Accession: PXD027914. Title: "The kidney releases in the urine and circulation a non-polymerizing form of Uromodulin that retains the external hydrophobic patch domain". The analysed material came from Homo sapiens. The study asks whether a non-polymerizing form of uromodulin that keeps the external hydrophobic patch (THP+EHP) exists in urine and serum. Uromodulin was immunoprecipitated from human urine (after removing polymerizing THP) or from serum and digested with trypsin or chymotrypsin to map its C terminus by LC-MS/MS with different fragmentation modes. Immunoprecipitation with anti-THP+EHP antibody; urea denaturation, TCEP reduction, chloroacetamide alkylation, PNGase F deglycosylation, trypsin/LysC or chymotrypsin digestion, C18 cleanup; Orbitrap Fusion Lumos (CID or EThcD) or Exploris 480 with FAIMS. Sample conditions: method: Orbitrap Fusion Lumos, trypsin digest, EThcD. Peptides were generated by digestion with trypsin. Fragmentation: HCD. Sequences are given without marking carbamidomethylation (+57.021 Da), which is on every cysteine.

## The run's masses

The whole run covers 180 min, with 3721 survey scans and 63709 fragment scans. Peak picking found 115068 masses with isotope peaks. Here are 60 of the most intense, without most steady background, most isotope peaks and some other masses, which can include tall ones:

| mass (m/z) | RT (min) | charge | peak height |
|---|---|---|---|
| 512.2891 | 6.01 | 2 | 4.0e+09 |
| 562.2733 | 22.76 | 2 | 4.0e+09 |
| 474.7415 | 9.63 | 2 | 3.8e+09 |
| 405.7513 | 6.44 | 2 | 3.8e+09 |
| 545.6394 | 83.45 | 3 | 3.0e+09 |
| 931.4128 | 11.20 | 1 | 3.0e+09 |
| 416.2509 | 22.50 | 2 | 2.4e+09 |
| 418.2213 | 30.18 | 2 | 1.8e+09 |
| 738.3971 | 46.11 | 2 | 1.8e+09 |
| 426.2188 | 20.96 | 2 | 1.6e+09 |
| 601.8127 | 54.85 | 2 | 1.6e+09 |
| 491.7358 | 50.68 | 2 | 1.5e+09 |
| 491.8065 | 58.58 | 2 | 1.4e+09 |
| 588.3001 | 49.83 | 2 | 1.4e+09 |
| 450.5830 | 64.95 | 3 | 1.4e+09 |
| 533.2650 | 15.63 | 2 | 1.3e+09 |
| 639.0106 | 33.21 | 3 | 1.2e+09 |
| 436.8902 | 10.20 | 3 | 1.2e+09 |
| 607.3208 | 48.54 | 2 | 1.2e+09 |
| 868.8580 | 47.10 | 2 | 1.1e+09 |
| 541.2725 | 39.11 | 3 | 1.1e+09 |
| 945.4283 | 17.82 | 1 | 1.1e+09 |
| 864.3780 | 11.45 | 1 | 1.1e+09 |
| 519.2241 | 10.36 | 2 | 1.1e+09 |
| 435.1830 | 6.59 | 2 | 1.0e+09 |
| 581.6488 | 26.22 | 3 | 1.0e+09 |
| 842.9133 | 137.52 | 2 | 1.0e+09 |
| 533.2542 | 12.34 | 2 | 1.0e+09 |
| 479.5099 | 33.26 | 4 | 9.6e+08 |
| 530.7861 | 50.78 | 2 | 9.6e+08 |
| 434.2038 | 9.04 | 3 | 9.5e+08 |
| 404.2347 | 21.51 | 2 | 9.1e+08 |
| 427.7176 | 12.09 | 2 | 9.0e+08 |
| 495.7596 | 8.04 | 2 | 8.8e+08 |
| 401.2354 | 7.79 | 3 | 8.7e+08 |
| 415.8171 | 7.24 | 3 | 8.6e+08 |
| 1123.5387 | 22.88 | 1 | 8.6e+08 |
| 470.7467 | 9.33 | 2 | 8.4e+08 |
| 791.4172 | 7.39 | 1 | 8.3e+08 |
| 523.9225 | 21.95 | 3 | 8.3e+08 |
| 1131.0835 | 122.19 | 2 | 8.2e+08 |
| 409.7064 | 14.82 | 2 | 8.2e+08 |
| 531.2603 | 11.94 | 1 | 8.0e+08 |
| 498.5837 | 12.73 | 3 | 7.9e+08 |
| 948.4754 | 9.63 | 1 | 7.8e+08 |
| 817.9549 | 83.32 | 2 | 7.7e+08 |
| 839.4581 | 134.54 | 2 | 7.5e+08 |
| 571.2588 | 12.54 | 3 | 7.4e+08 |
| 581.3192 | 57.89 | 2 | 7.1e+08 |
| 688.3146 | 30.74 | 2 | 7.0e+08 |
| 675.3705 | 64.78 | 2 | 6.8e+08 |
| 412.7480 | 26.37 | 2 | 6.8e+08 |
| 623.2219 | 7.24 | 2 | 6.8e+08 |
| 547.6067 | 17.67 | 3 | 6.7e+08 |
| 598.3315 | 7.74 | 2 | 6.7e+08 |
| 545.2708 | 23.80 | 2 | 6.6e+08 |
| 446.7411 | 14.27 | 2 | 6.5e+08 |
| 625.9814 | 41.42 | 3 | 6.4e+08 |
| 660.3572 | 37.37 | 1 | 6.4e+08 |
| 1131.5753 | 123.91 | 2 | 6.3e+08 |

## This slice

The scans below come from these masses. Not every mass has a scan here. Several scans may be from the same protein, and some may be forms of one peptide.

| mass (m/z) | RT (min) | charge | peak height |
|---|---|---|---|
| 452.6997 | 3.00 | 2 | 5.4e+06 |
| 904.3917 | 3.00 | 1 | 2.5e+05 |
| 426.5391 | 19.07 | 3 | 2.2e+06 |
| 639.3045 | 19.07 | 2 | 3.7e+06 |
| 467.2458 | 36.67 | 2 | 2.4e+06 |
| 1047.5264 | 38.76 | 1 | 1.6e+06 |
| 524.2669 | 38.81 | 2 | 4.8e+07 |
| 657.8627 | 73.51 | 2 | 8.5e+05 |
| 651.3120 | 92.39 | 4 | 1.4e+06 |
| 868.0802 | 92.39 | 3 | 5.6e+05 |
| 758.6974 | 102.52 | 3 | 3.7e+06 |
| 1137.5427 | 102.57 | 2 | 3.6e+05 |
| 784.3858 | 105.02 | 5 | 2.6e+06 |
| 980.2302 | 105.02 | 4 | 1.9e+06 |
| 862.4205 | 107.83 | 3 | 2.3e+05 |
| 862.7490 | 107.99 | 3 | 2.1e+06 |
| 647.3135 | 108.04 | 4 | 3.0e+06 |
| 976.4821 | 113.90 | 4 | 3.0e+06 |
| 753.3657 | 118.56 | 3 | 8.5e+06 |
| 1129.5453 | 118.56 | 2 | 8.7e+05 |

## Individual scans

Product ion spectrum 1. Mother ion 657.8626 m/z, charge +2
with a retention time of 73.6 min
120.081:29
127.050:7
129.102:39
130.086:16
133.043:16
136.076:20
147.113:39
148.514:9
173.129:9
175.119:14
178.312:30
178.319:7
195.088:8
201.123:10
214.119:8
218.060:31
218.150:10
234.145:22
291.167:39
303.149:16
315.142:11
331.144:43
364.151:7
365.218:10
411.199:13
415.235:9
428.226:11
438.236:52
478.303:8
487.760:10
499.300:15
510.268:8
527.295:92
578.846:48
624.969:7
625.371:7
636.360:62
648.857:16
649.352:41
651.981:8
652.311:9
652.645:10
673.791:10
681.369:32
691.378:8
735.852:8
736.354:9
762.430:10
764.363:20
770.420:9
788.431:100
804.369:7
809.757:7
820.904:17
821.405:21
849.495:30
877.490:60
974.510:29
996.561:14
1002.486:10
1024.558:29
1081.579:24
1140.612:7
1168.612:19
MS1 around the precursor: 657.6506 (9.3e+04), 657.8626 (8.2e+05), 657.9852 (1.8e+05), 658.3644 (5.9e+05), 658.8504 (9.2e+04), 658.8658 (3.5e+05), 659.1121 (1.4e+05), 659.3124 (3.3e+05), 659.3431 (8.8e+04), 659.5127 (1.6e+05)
Best hit: [+43.0058]-DRLVPGPVFGSK
Confidence: moderate
From: Vesicular integral-membrane protein VIP36 (LMAN2, Q12907), if the peptide is right
Annotated peaks: 120.081 -> imm(F), 129.102 -> y1-H2O, 130.086 -> y1-NH3, 147.113 -> y1, 234.145 -> y2, 291.167 -> y3, 315.142 -> b2, 411.199 -> b3-NH3, 428.226 -> b3, 438.236 -> y4, 499.300 -> a4, 510.268 -> b4-NH3, 527.295 -> b4, 578.846 -> y11^2+, 648.857 -> precursor-H2O^2+, 649.352 -> precursor-NH3^2+, 681.369 -> b6, 691.378 -> y7, 770.420 -> y8-H2O, 788.431 -> y8, 849.495 -> a8, 877.490 -> b8, 996.561 -> a9, 1024.558 -> b9, 1081.579 -> b10, 1140.612 -> a11, 1168.612 -> b11

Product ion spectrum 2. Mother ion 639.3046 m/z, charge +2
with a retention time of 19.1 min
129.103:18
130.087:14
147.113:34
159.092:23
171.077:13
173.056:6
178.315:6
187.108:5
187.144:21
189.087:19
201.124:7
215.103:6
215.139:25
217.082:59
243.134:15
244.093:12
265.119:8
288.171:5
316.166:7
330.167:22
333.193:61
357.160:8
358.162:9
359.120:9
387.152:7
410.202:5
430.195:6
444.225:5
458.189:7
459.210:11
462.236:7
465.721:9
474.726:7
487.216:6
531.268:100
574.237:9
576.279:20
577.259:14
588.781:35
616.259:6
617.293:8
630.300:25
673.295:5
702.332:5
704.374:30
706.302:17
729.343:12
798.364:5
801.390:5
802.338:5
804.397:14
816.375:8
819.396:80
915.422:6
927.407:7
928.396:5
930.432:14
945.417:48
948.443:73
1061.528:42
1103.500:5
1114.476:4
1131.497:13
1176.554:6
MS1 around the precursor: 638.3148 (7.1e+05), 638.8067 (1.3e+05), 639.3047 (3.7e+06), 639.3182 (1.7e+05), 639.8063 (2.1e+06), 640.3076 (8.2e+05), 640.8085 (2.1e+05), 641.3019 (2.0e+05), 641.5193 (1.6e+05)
Best hit: TDLEDKNEWK
Confidence: very high
From: Vesicular integral-membrane protein VIP36 (LMAN2, Q12907)
Annotated peaks: 129.103 -> y1-H2O, 130.087 -> y1-NH3, 147.113 -> y1, 159.092 -> imm(W), 189.087 -> a2, 215.139 -> int(LE-CO), 217.082 -> b2, 243.134 -> int(LE), 244.093 -> int(NE), 316.166 -> y2-NH3, 330.167 -> b3, 333.193 -> y2, 358.162 -> int(DLE), 410.202 -> y6^2+, 444.225 -> y3-H2O, 459.210 -> b4, 462.236 -> y3, 465.721 -> y7-H2O^2+, 474.726 -> y7^2+, 487.216 -> int(EDKN), 531.268 -> y8^2+, 574.237 -> b5, 576.279 -> y4, 588.781 -> y9^2+, 630.300 -> precursor-H2O^2+, 702.332 -> b6, 704.374 -> y5, 798.364 -> b7-H2O, 801.390 -> y6-H2O, 816.375 -> b7, 819.396 -> y6, 927.407 -> b8-H2O, 928.396 -> b8-NH3, 930.432 -> y7-H2O, 945.417 -> b8, 948.443 -> y7, 1061.528 -> y8, 1103.500 -> a9, 1114.476 -> b9-NH3, 1131.497 -> b9, 1176.554 -> y9

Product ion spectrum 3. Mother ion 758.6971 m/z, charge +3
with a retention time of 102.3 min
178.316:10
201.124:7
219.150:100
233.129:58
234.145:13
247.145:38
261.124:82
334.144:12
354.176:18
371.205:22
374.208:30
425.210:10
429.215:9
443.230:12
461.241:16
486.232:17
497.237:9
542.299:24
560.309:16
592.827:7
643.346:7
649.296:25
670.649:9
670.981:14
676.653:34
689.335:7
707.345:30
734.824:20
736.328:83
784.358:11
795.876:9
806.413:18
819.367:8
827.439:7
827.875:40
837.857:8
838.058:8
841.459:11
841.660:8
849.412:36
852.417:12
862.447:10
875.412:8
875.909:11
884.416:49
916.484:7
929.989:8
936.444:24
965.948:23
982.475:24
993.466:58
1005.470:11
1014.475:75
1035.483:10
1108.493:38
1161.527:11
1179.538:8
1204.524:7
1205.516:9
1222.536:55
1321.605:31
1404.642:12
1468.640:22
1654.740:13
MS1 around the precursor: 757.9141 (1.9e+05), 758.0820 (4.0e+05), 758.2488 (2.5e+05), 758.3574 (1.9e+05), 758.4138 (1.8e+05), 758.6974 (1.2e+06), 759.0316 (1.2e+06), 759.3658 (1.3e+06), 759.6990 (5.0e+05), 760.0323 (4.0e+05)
Best hit: VFPYISVM[+15.9949]VNN[+0.9840]GSLSYDHSK
Confidence: very high
From: Vesicular integral-membrane protein VIP36 (LMAN2, Q12907)
Annotated peaks: 201.124 -> int(IS), 219.150 -> a2, 233.129 -> int(PY-CO), 234.145 -> y2, 247.145 -> b2, 261.124 -> int(PY), 334.144 -> int(SVM[+15.9949]), 354.176 -> y3-NH3, 371.205 -> y3, 374.208 -> int(PYI), 425.210 -> y7^2+, 461.241 -> int(PYIS), 486.232 -> y4, 497.237 -> y9^2+, 560.309 -> int(PYISV), 649.296 -> y5, 676.653 -> y18^3+, 707.345 -> int(PYISVM[+15.9949]), 734.824 -> y13^2+, 736.328 -> y6, 784.358 -> y14^2+, 795.876 -> y15-CH4SO^2+, 819.367 -> y15-NH3^2+, 827.875 -> y15^2+, 849.412 -> y7, 852.417 -> y16-CH4SO^2+, 875.412 -> y16-H2O^2+, 875.909 -> y16-NH3^2+, 884.416 -> y16^2+, 936.444 -> y8, 965.948 -> y17^2+, 982.475 -> y18-CH4SO^2+, 993.466 -> y9, 1005.470 -> y18-H2O^2+, 1014.475 -> y18^2+, 1108.493 -> y10, 1204.524 -> y11-H2O, 1205.516 -> y11-NH3, 1222.536 -> y11, 1321.605 -> y12, 1404.642 -> y13-CH4SO, 1468.640 -> y13, 1654.740 -> y15

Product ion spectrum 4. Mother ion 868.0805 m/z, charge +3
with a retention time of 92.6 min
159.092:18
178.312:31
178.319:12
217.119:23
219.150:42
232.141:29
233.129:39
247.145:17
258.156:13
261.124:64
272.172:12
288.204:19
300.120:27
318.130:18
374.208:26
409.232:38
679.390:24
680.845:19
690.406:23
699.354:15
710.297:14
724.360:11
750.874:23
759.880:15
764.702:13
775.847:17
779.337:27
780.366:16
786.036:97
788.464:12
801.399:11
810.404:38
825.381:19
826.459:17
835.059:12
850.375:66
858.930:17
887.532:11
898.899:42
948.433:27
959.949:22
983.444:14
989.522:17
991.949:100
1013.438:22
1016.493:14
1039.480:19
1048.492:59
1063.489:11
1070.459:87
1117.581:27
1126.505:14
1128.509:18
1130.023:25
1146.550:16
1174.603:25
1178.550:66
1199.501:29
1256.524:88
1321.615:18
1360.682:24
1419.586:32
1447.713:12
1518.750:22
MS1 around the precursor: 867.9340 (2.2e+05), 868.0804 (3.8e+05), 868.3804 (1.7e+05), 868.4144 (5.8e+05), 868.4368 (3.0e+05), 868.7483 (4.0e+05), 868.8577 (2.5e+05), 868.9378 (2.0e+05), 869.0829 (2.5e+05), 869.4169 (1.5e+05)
Against scan 3, the neutral mass is about 328.15 Da heavier. The peaks in common include that scan's b2. Shifted by that mass, divided by the ion's charge: scan 3's y3 to 699.354 (y6 here), y9 to 1321.615 (y12 here), y13^2+ to 898.899 (y16^2+ here), y14^2+ to 948.433 (y17^2+ here), y15^2+ to 991.949 (y18^2+ here).
Best hit: VFPYISVM[+15.9949]VNN[+0.9840]GSLSYDHSKDGR
Confidence: high
Other contenders: VFPYISVM[+15.9949]VN[+0.9840]NGSLSYDHSKDGR [very low]
From: Vesicular integral-membrane protein VIP36 (LMAN2, Q12907)
Annotated peaks for the leading candidate: 219.150 -> a2, 232.141 -> y2, 247.145 -> b2, 374.208 -> int(PYI), 699.354 -> y6, 775.847 -> y14^2+, 786.036 -> y21^3+, 825.381 -> y15^2+, 835.059 -> y22^3+, 898.899 -> y16^2+, 948.433 -> y17^2+, 959.949 -> y18-CH4SO^2+, 983.444 -> y18-NH3^2+, 991.949 -> y18^2+, 1016.493 -> y19-CH4SO^2+, 1039.480 -> y19-H2O^2+, 1048.492 -> y19^2+, 1130.023 -> y20^2+, 1146.550 -> y21-CH4SO^2+, 1178.550 -> y21^2+, 1321.615 -> y12

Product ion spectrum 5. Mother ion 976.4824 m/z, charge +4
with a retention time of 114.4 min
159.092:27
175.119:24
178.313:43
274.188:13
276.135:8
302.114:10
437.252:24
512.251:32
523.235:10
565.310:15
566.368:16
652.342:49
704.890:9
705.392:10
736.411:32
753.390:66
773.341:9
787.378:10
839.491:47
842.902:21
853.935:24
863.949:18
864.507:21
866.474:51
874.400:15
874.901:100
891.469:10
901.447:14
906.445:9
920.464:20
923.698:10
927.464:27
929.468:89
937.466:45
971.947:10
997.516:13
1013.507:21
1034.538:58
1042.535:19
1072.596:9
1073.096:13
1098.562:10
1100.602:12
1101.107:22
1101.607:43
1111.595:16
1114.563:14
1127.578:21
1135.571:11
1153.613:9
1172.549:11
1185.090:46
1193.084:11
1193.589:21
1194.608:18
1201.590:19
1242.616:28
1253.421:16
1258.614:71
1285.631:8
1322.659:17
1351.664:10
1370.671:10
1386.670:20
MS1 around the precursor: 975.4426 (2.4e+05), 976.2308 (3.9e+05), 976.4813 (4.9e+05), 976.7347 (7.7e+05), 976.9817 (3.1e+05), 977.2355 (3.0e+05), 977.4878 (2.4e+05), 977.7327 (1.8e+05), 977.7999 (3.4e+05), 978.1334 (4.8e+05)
Best hit: REHSLIKPYQGVGSSSMPLWDFQGSTM[+15.9949]LTSQYVR as its M+1 isotope
Confidence: very high
From: Vesicular integral-membrane protein VIP36 (LMAN2, Q12907)
Annotated peaks: 159.092 -> imm(W), 175.119 -> y1, 274.188 -> y2, 276.135 -> int(FQ), 302.114 -> int(WD), 437.252 -> y3, 512.251 -> int(PLWD), 565.310 -> y4, 652.342 -> y5, 704.890 -> b12^2+, 705.392 -> b12^2+ isotope, 736.411 -> b6, 753.390 -> y6, 787.378 -> int(PLWDFQ), 863.949 -> b16^2+, 864.507 -> b7, 866.474 -> y7, 920.464 -> b17-H2O^2+, 929.468 -> b17^2+, 1013.507 -> y8, 1034.538 -> b19^2+, 1114.563 -> y9, 1127.578 -> b20^2+, 1185.090 -> b21^2+, 1194.608 -> y11-CH4SO, 1201.590 -> y10, 1258.614 -> y11, 1322.659 -> b23^2+, 1386.670 -> y12

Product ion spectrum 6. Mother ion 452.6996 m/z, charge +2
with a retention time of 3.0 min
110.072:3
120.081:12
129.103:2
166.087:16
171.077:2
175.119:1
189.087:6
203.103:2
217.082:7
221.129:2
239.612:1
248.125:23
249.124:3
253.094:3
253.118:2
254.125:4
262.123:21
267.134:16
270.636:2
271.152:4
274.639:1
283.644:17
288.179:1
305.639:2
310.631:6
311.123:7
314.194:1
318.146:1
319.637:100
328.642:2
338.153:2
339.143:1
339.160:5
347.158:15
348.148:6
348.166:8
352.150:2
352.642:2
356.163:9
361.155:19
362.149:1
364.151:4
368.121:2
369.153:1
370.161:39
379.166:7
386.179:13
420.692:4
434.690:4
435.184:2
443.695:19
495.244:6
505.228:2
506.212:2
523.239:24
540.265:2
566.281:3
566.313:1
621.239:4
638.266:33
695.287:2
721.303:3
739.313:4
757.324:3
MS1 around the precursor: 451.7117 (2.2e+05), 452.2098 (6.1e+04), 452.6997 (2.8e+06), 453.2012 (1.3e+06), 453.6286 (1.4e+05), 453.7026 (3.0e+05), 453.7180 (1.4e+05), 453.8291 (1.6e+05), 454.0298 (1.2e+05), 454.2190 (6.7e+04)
Best hit: NRDHDTF
Confidence: high
From: Vesicular integral-membrane protein VIP36 (LMAN2, Q12907)
Annotated peaks: 110.072 -> imm(H), 120.081 -> imm(F), 166.087 -> y1, 189.087 -> int(DT-CO), 217.082 -> int(DT), 249.124 -> y2-H2O, 253.094 -> int(DH), 253.118 -> b4-H2O^2+, 254.125 -> b2-NH3, 262.123 -> b4^2+, 267.134 -> y2, 271.152 -> b2, 310.631 -> b5-H2O^2+, 311.123 -> b5-NH3^2+, 319.637 -> b5^2+, 361.155 -> b6-H2O^2+, 364.151 -> y3-H2O, 368.121 -> int(DHD), 369.153 -> b3-NH3, 370.161 -> b6^2+, 386.179 -> b3, 443.695 -> precursor-H2O^2+, 495.244 -> a4, 505.228 -> b4-H2O, 506.212 -> b4-NH3, 523.239 -> b4, 621.239 -> b5-NH3, 638.266 -> b5, 721.303 -> b6-H2O, 739.313 -> b6

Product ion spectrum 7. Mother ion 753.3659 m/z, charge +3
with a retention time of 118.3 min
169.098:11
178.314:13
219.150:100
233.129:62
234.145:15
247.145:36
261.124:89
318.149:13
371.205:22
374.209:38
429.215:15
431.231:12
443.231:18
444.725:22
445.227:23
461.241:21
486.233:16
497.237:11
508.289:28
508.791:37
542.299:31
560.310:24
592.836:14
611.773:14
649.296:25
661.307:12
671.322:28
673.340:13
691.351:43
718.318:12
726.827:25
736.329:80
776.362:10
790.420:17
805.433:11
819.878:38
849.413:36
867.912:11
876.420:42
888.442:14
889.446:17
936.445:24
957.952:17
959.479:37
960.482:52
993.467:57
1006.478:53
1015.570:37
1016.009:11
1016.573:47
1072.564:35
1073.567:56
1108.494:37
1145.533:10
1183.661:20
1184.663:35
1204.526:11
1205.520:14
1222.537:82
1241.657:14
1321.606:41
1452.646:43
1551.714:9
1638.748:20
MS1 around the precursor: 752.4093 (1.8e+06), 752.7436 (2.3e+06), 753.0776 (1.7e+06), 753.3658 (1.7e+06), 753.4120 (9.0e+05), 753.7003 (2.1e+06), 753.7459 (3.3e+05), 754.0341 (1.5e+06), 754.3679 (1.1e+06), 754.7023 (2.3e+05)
Relative to scan 3, this peptide measures about 15.99 Da lighter. Shared peaks include scan 3's y6, y7, y8, y9, y9^2+, y10, y11 and y12. Shifted by that mass, divided by the ion's charge: that scan's y13 to 1452.646, y13^2+ to 726.827, y14^2+ to 776.362, y15 to 1638.748, y15^2+ to 819.878.
Best hit: VFPYISVMVNN[+0.9840]GSLSYDHSK
Confidence: very high
From: Vesicular integral-membrane protein VIP36 (LMAN2, Q12907)
Annotated peaks: 219.150 -> a2, 233.129 -> int(PY-CO), 234.145 -> y2, 247.145 -> b2, 261.124 -> int(PY), 318.149 -> int(SVM), 371.205 -> y3, 374.209 -> int(PYI), 431.231 -> int(ISVM), 461.241 -> int(PYIS), 486.233 -> y4, 497.237 -> y9^2+, 560.310 -> int(PYISV), 611.773 -> y11^2+, 649.296 -> y5, 661.307 -> y12^2+, 671.322 -> y18^3+, 691.351 -> int(PYISVM), 718.318 -> y6-H2O, 726.827 -> y13^2+, 736.329 -> y6, 776.362 -> y14^2+, 819.878 -> y15^2+, 849.413 -> y7, 867.912 -> y16-NH3^2+, 876.420 -> y16^2+, 936.445 -> y8, 957.952 -> y17^2+, 993.467 -> y9, 1006.478 -> y18^2+, 1108.494 -> y10, 1204.526 -> y11-H2O, 1205.520 -> y11-NH3, 1222.537 -> y11, 1321.606 -> y12, 1452.646 -> y13, 1551.714 -> y14, 1638.748 -> y15

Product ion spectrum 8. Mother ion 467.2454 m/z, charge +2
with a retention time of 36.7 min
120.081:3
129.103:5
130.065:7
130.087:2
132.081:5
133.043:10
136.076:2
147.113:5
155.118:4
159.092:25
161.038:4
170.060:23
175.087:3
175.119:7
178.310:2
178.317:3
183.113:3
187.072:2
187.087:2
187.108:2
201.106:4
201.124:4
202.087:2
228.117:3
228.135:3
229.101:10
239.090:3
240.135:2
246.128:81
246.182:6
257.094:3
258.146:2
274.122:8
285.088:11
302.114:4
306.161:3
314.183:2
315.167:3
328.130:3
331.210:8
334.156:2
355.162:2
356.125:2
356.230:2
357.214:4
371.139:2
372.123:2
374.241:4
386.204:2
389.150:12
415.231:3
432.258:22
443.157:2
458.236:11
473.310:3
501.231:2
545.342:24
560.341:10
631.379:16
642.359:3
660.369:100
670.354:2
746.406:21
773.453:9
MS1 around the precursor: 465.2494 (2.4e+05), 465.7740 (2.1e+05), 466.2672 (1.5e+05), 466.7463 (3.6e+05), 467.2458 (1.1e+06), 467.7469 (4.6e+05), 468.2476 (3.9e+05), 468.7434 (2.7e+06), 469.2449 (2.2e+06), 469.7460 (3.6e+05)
Best hit: CIDITGVR
Confidence: very high
From: Vesicular integral-membrane protein VIP36 (LMAN2, Q12907)
Annotated peaks: 133.043 -> a1, 175.119 -> y1, 240.135 -> int(TGV-H2O), 246.128 -> a2, 258.146 -> int(TGV), 274.122 -> b2, 314.183 -> y3-NH3, 331.210 -> y3, 371.139 -> b3-H2O, 389.150 -> b3, 415.231 -> y4-NH3, 432.258 -> y4, 458.236 -> precursor-H2O^2+, 545.342 -> y5, 642.359 -> y6-H2O, 660.369 -> y6, 773.453 -> y7

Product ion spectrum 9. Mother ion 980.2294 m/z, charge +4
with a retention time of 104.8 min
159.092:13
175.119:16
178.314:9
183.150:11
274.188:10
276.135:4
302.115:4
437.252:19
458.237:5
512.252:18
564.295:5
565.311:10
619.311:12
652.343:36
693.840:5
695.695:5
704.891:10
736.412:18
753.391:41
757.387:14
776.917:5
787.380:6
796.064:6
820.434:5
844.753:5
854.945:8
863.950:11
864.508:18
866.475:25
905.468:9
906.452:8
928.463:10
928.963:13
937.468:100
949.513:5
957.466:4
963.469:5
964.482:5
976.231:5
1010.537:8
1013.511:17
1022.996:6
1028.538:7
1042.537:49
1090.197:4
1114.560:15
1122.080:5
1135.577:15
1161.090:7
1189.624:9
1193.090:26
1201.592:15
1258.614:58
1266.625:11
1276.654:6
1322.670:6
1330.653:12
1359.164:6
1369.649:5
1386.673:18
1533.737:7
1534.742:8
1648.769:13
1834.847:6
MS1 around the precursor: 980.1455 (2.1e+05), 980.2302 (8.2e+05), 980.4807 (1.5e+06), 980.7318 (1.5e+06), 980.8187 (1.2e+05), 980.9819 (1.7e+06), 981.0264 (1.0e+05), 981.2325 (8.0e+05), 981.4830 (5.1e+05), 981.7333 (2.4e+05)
Best hit: REHSLIKPYQGVGSSSM[+15.9949]PLWDFQGSTM[+15.9949]LTSQYVR
Confidence: very high
From: Vesicular integral-membrane protein VIP36 (LMAN2, Q12907)
Annotated peaks: 159.092 -> imm(W), 175.119 -> y1, 274.188 -> y2, 276.135 -> int(FQ), 302.115 -> int(WD), 437.252 -> y3, 512.252 -> int(PLWD), 565.311 -> y4, 652.343 -> y5, 693.840 -> y12^2+, 704.891 -> b12^2+, 736.412 -> b6, 753.391 -> y6, 757.387 -> b20^3+, 776.917 -> b14^2+, 787.380 -> int(PLWDFQ), 820.434 -> b15^2+, 844.753 -> b22^3+, 854.945 -> b16-H2O^2+, 863.950 -> b16^2+, 864.508 -> b7, 866.475 -> y7, 906.452 -> b24^3+, 928.463 -> b17-H2O^2+, 928.963 -> b17-NH3^2+, 937.468 -> b17^2+, 949.513 -> y8-CH4SO, 1013.511 -> y8, 1022.996 -> y17^2+, 1042.537 -> b19^2+, 1114.560 -> y9, 1135.577 -> b20^2+, 1193.090 -> b21^2+, 1201.592 -> y10, 1258.614 -> y11, 1266.625 -> b22^2+, 1322.670 -> y12-CH4SO, 1330.653 -> b23^2+, 1359.164 -> b24^2+, 1369.649 -> y12-NH3, 1386.673 -> y12, 1533.737 -> y13, 1534.742 -> y13 isotope, 1648.769 -> y14, 1834.847 -> y15

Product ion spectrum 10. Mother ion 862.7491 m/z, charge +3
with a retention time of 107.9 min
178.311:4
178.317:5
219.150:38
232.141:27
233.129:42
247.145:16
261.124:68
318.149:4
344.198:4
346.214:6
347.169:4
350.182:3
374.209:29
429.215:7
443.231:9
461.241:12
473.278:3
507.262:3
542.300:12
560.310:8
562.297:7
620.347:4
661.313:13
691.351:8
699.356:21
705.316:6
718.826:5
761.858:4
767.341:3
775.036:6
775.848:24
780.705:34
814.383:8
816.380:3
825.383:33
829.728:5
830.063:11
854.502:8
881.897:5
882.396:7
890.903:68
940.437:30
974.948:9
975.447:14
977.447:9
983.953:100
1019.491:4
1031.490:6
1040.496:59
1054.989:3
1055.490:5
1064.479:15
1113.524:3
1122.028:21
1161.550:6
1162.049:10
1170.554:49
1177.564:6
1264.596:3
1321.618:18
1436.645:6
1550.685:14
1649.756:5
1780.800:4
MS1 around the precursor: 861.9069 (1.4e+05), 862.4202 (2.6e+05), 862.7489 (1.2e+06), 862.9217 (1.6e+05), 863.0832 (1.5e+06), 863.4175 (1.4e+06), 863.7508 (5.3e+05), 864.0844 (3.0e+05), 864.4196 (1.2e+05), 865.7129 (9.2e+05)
Compared with scan 4, the neutral mass is about 15.99 Da lighter. Recurring here: scan 4's b2, y2, y6, y12, y14^2+ and y15^2+. Moved by the same mass, divided by the ion's charge: that scan's y16^2+ to 890.903, y17^2+ to 940.437, y18^2+ to 983.953, y19^2+ to 1040.496, y20^2+ to 1122.028.
Best hit: VFPYISVMVNN[+0.9840]GSLSYDHSKDGR
Confidence: very high
From: Vesicular integral-membrane protein VIP36 (LMAN2, Q12907)
Annotated peaks: 219.150 -> a2, 232.141 -> y2, 233.129 -> int(PY-CO), 247.145 -> b2, 261.124 -> int(PY), 318.149 -> int(SVM), 344.198 -> b3, 347.169 -> y3, 350.182 -> y6^2+, 374.209 -> int(PYI), 461.241 -> int(PYIS), 507.262 -> b4, 560.310 -> int(PYISV), 562.297 -> y5, 620.347 -> b5, 661.313 -> y12^2+, 691.351 -> int(PYISVM), 699.356 -> y6, 718.826 -> y13^2+, 767.341 -> y14-NH3^2+, 775.848 -> y14^2+, 780.705 -> y21^3+, 814.383 -> y7, 816.380 -> y15-H2O^2+, 825.383 -> y15^2+, 829.728 -> y22^3+, 830.063 -> y22^3+ isotope, 881.897 -> y16-H2O^2+, 882.396 -> y16-NH3^2+, 890.903 -> y16^2+, 940.437 -> y17^2+, 974.948 -> y18-H2O^2+, 975.447 -> y18-NH3^2+, 977.447 -> y8, 983.953 -> y18^2+, 1031.490 -> y19-H2O^2+, 1040.496 -> y19^2+, 1064.479 -> y9, 1113.524 -> y20-NH3^2+, 1122.028 -> y20^2+, 1161.550 -> y21-H2O^2+, 1162.049 -> y21-NH3^2+, 1170.554 -> y21^2+, 1177.564 -> y10, 1264.596 -> y11, 1321.618 -> y12, 1436.645 -> y13, 1550.685 -> y14, 1649.756 -> y15, 1780.800 -> y16

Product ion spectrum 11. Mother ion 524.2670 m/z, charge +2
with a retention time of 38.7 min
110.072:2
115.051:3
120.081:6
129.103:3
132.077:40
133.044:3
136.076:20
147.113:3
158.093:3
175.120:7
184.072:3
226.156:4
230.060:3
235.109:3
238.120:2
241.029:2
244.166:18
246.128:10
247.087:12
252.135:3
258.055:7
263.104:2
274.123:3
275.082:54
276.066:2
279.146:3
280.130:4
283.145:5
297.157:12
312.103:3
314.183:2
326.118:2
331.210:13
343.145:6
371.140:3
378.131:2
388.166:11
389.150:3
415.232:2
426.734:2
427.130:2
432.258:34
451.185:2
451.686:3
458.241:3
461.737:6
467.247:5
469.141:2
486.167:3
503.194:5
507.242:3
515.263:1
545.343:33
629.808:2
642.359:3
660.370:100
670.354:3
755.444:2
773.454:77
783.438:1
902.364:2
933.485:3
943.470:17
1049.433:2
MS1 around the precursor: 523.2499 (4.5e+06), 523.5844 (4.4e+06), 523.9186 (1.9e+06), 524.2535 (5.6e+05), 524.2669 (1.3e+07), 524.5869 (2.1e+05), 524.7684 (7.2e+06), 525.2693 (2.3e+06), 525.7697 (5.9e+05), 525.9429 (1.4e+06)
Compared with scan 8, this peptide measures about 114.04 Da heavier. Recurring here: that scan's y1, y3, y4, y5, y6 and y7. Shifted by that mass: that scan's b2 to 388.166 (b3 here), b3 to 503.194 (b4 here).
Best hit: NCIDITGVR
Confidence: very high
From: Vesicular integral-membrane protein VIP36 (LMAN2, Q12907)
Annotated peaks: 133.044 -> imm(C(cam)), 158.093 -> y1-NH3, 175.120 -> y1, 246.128 -> int(CI-CO), 247.087 -> a2, 258.055 -> b2-NH3, 274.123 -> int(CI), 275.082 -> b2, 314.183 -> y3-NH3, 331.210 -> y3, 371.140 -> b3-NH3, 388.166 -> b3, 389.150 -> int(CID), 415.232 -> y4-NH3, 432.258 -> y4, 458.241 -> y8-H2O^2+, 467.247 -> y8^2+, 486.167 -> b4-NH3, 503.194 -> b4, 515.263 -> precursor-H2O^2+, 545.343 -> y5, 642.359 -> y6-H2O, 660.370 -> y6, 755.444 -> y7-H2O, 773.454 -> y7, 933.485 -> y8

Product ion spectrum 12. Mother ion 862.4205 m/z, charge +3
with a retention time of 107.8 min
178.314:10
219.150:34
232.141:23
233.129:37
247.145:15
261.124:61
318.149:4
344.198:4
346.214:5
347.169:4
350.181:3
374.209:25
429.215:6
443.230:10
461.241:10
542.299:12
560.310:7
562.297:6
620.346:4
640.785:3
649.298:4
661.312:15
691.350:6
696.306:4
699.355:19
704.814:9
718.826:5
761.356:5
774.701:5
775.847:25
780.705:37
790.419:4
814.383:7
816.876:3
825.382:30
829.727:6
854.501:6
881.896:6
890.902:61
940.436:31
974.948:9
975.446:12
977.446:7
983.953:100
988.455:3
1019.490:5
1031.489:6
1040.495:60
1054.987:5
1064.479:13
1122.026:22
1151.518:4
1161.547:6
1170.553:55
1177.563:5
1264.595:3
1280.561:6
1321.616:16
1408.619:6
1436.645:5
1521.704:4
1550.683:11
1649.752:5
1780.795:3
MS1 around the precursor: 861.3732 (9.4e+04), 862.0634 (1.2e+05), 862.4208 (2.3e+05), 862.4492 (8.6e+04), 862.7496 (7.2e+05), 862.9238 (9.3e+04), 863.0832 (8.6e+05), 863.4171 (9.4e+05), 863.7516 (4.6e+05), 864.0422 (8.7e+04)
Compared with scan 10, the neutral mass is about 0.99 Da lighter. Shared peaks include scan 10's y6^2+, y7, y8, y9, y10, y11, y12 and y12^2+.
Best hit: VFPYISVMVNNGSLSYDHSKDGR
Confidence: very high
From: Vesicular integral-membrane protein VIP36 (LMAN2, Q12907)
Annotated peaks: 219.150 -> a2, 232.141 -> y2, 247.145 -> b2, 318.149 -> int(SVM), 344.198 -> b3, 347.169 -> y3, 350.181 -> y6^2+, 374.209 -> int(PYI), 461.241 -> int(PYIS), 560.310 -> int(PYISV), 562.297 -> y5, 620.346 -> b5, 661.312 -> y12^2+, 691.350 -> int(PYISVM), 699.355 -> y6, 814.383 -> y7, 881.896 -> y16-NH3^2+, 974.948 -> y18-NH3^2+, 975.446 -> y18-NH3^2+ isotope, 977.446 -> y8, 1031.489 -> y19-NH3^2+, 1064.479 -> y9, 1161.547 -> y21-NH3^2+, 1177.563 -> y10, 1264.595 -> y11, 1321.616 -> y12

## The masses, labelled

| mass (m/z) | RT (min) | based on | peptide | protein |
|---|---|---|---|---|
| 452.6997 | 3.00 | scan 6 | NRDHDTF | LMAN2 |
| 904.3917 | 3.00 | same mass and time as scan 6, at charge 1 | NRDHDTF | LMAN2 |
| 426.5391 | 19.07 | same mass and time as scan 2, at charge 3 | TDLEDKNEWK | LMAN2 |
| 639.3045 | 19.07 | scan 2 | TDLEDKNEWK | LMAN2 |
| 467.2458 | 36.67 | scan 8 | CIDITGVR | LMAN2 |
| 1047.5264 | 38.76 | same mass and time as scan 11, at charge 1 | NCIDITGVR | LMAN2 |
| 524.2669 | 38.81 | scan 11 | NCIDITGVR | LMAN2 |
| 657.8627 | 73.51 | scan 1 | [+43.0058]-DRLVPGPVFGSK (uncertain) | LMAN2, if the peptide is right |
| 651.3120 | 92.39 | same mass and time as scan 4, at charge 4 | VFPYISVM[+15.9949]VNN[+0.9840]GSLSYDHSKDGR (site uncertain) | LMAN2 |
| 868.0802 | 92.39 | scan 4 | VFPYISVM[+15.9949]VNN[+0.9840]GSLSYDHSKDGR (site uncertain) | LMAN2 |
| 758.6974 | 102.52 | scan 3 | VFPYISVM[+15.9949]VNN[+0.9840]GSLSYDHSK | LMAN2 |
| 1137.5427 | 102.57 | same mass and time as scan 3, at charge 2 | VFPYISVM[+15.9949]VNN[+0.9840]GSLSYDHSK | LMAN2 |
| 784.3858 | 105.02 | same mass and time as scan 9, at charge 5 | REHSLIKPYQGVGSSSM[+15.9949]PLWDFQGSTM[+15.9949]LTSQYVR | LMAN2 |
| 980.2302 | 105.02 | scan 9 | REHSLIKPYQGVGSSSM[+15.9949]PLWDFQGSTM[+15.9949]LTSQYVR | LMAN2 |
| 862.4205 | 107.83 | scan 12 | VFPYISVMVNNGSLSYDHSKDGR | LMAN2 |
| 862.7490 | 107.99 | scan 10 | VFPYISVMVNN[+0.9840]GSLSYDHSKDGR | LMAN2 |
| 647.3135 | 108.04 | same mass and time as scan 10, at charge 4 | VFPYISVMVNN[+0.9840]GSLSYDHSKDGR | LMAN2 |
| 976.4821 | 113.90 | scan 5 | REHSLIKPYQGVGSSSMPLWDFQGSTM[+15.9949]LTSQYVR as its M+1 isotope | LMAN2 |
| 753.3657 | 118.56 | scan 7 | VFPYISVMVNN[+0.9840]GSLSYDHSK | LMAN2 |
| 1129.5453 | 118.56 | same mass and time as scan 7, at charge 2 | VFPYISVMVNN[+0.9840]GSLSYDHSK | LMAN2 |

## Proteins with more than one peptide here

- Scans 2, 3, 4, 5, 6, 7, 8, 9, 10, 11 and 12: 7 peptides of Vesicular integral-membrane protein VIP36 (LMAN2, Q12907). These scans cover residues 56-89, 173-195, 208-214 and 228-246 of its 356 residues. Scan 1 may belong here too.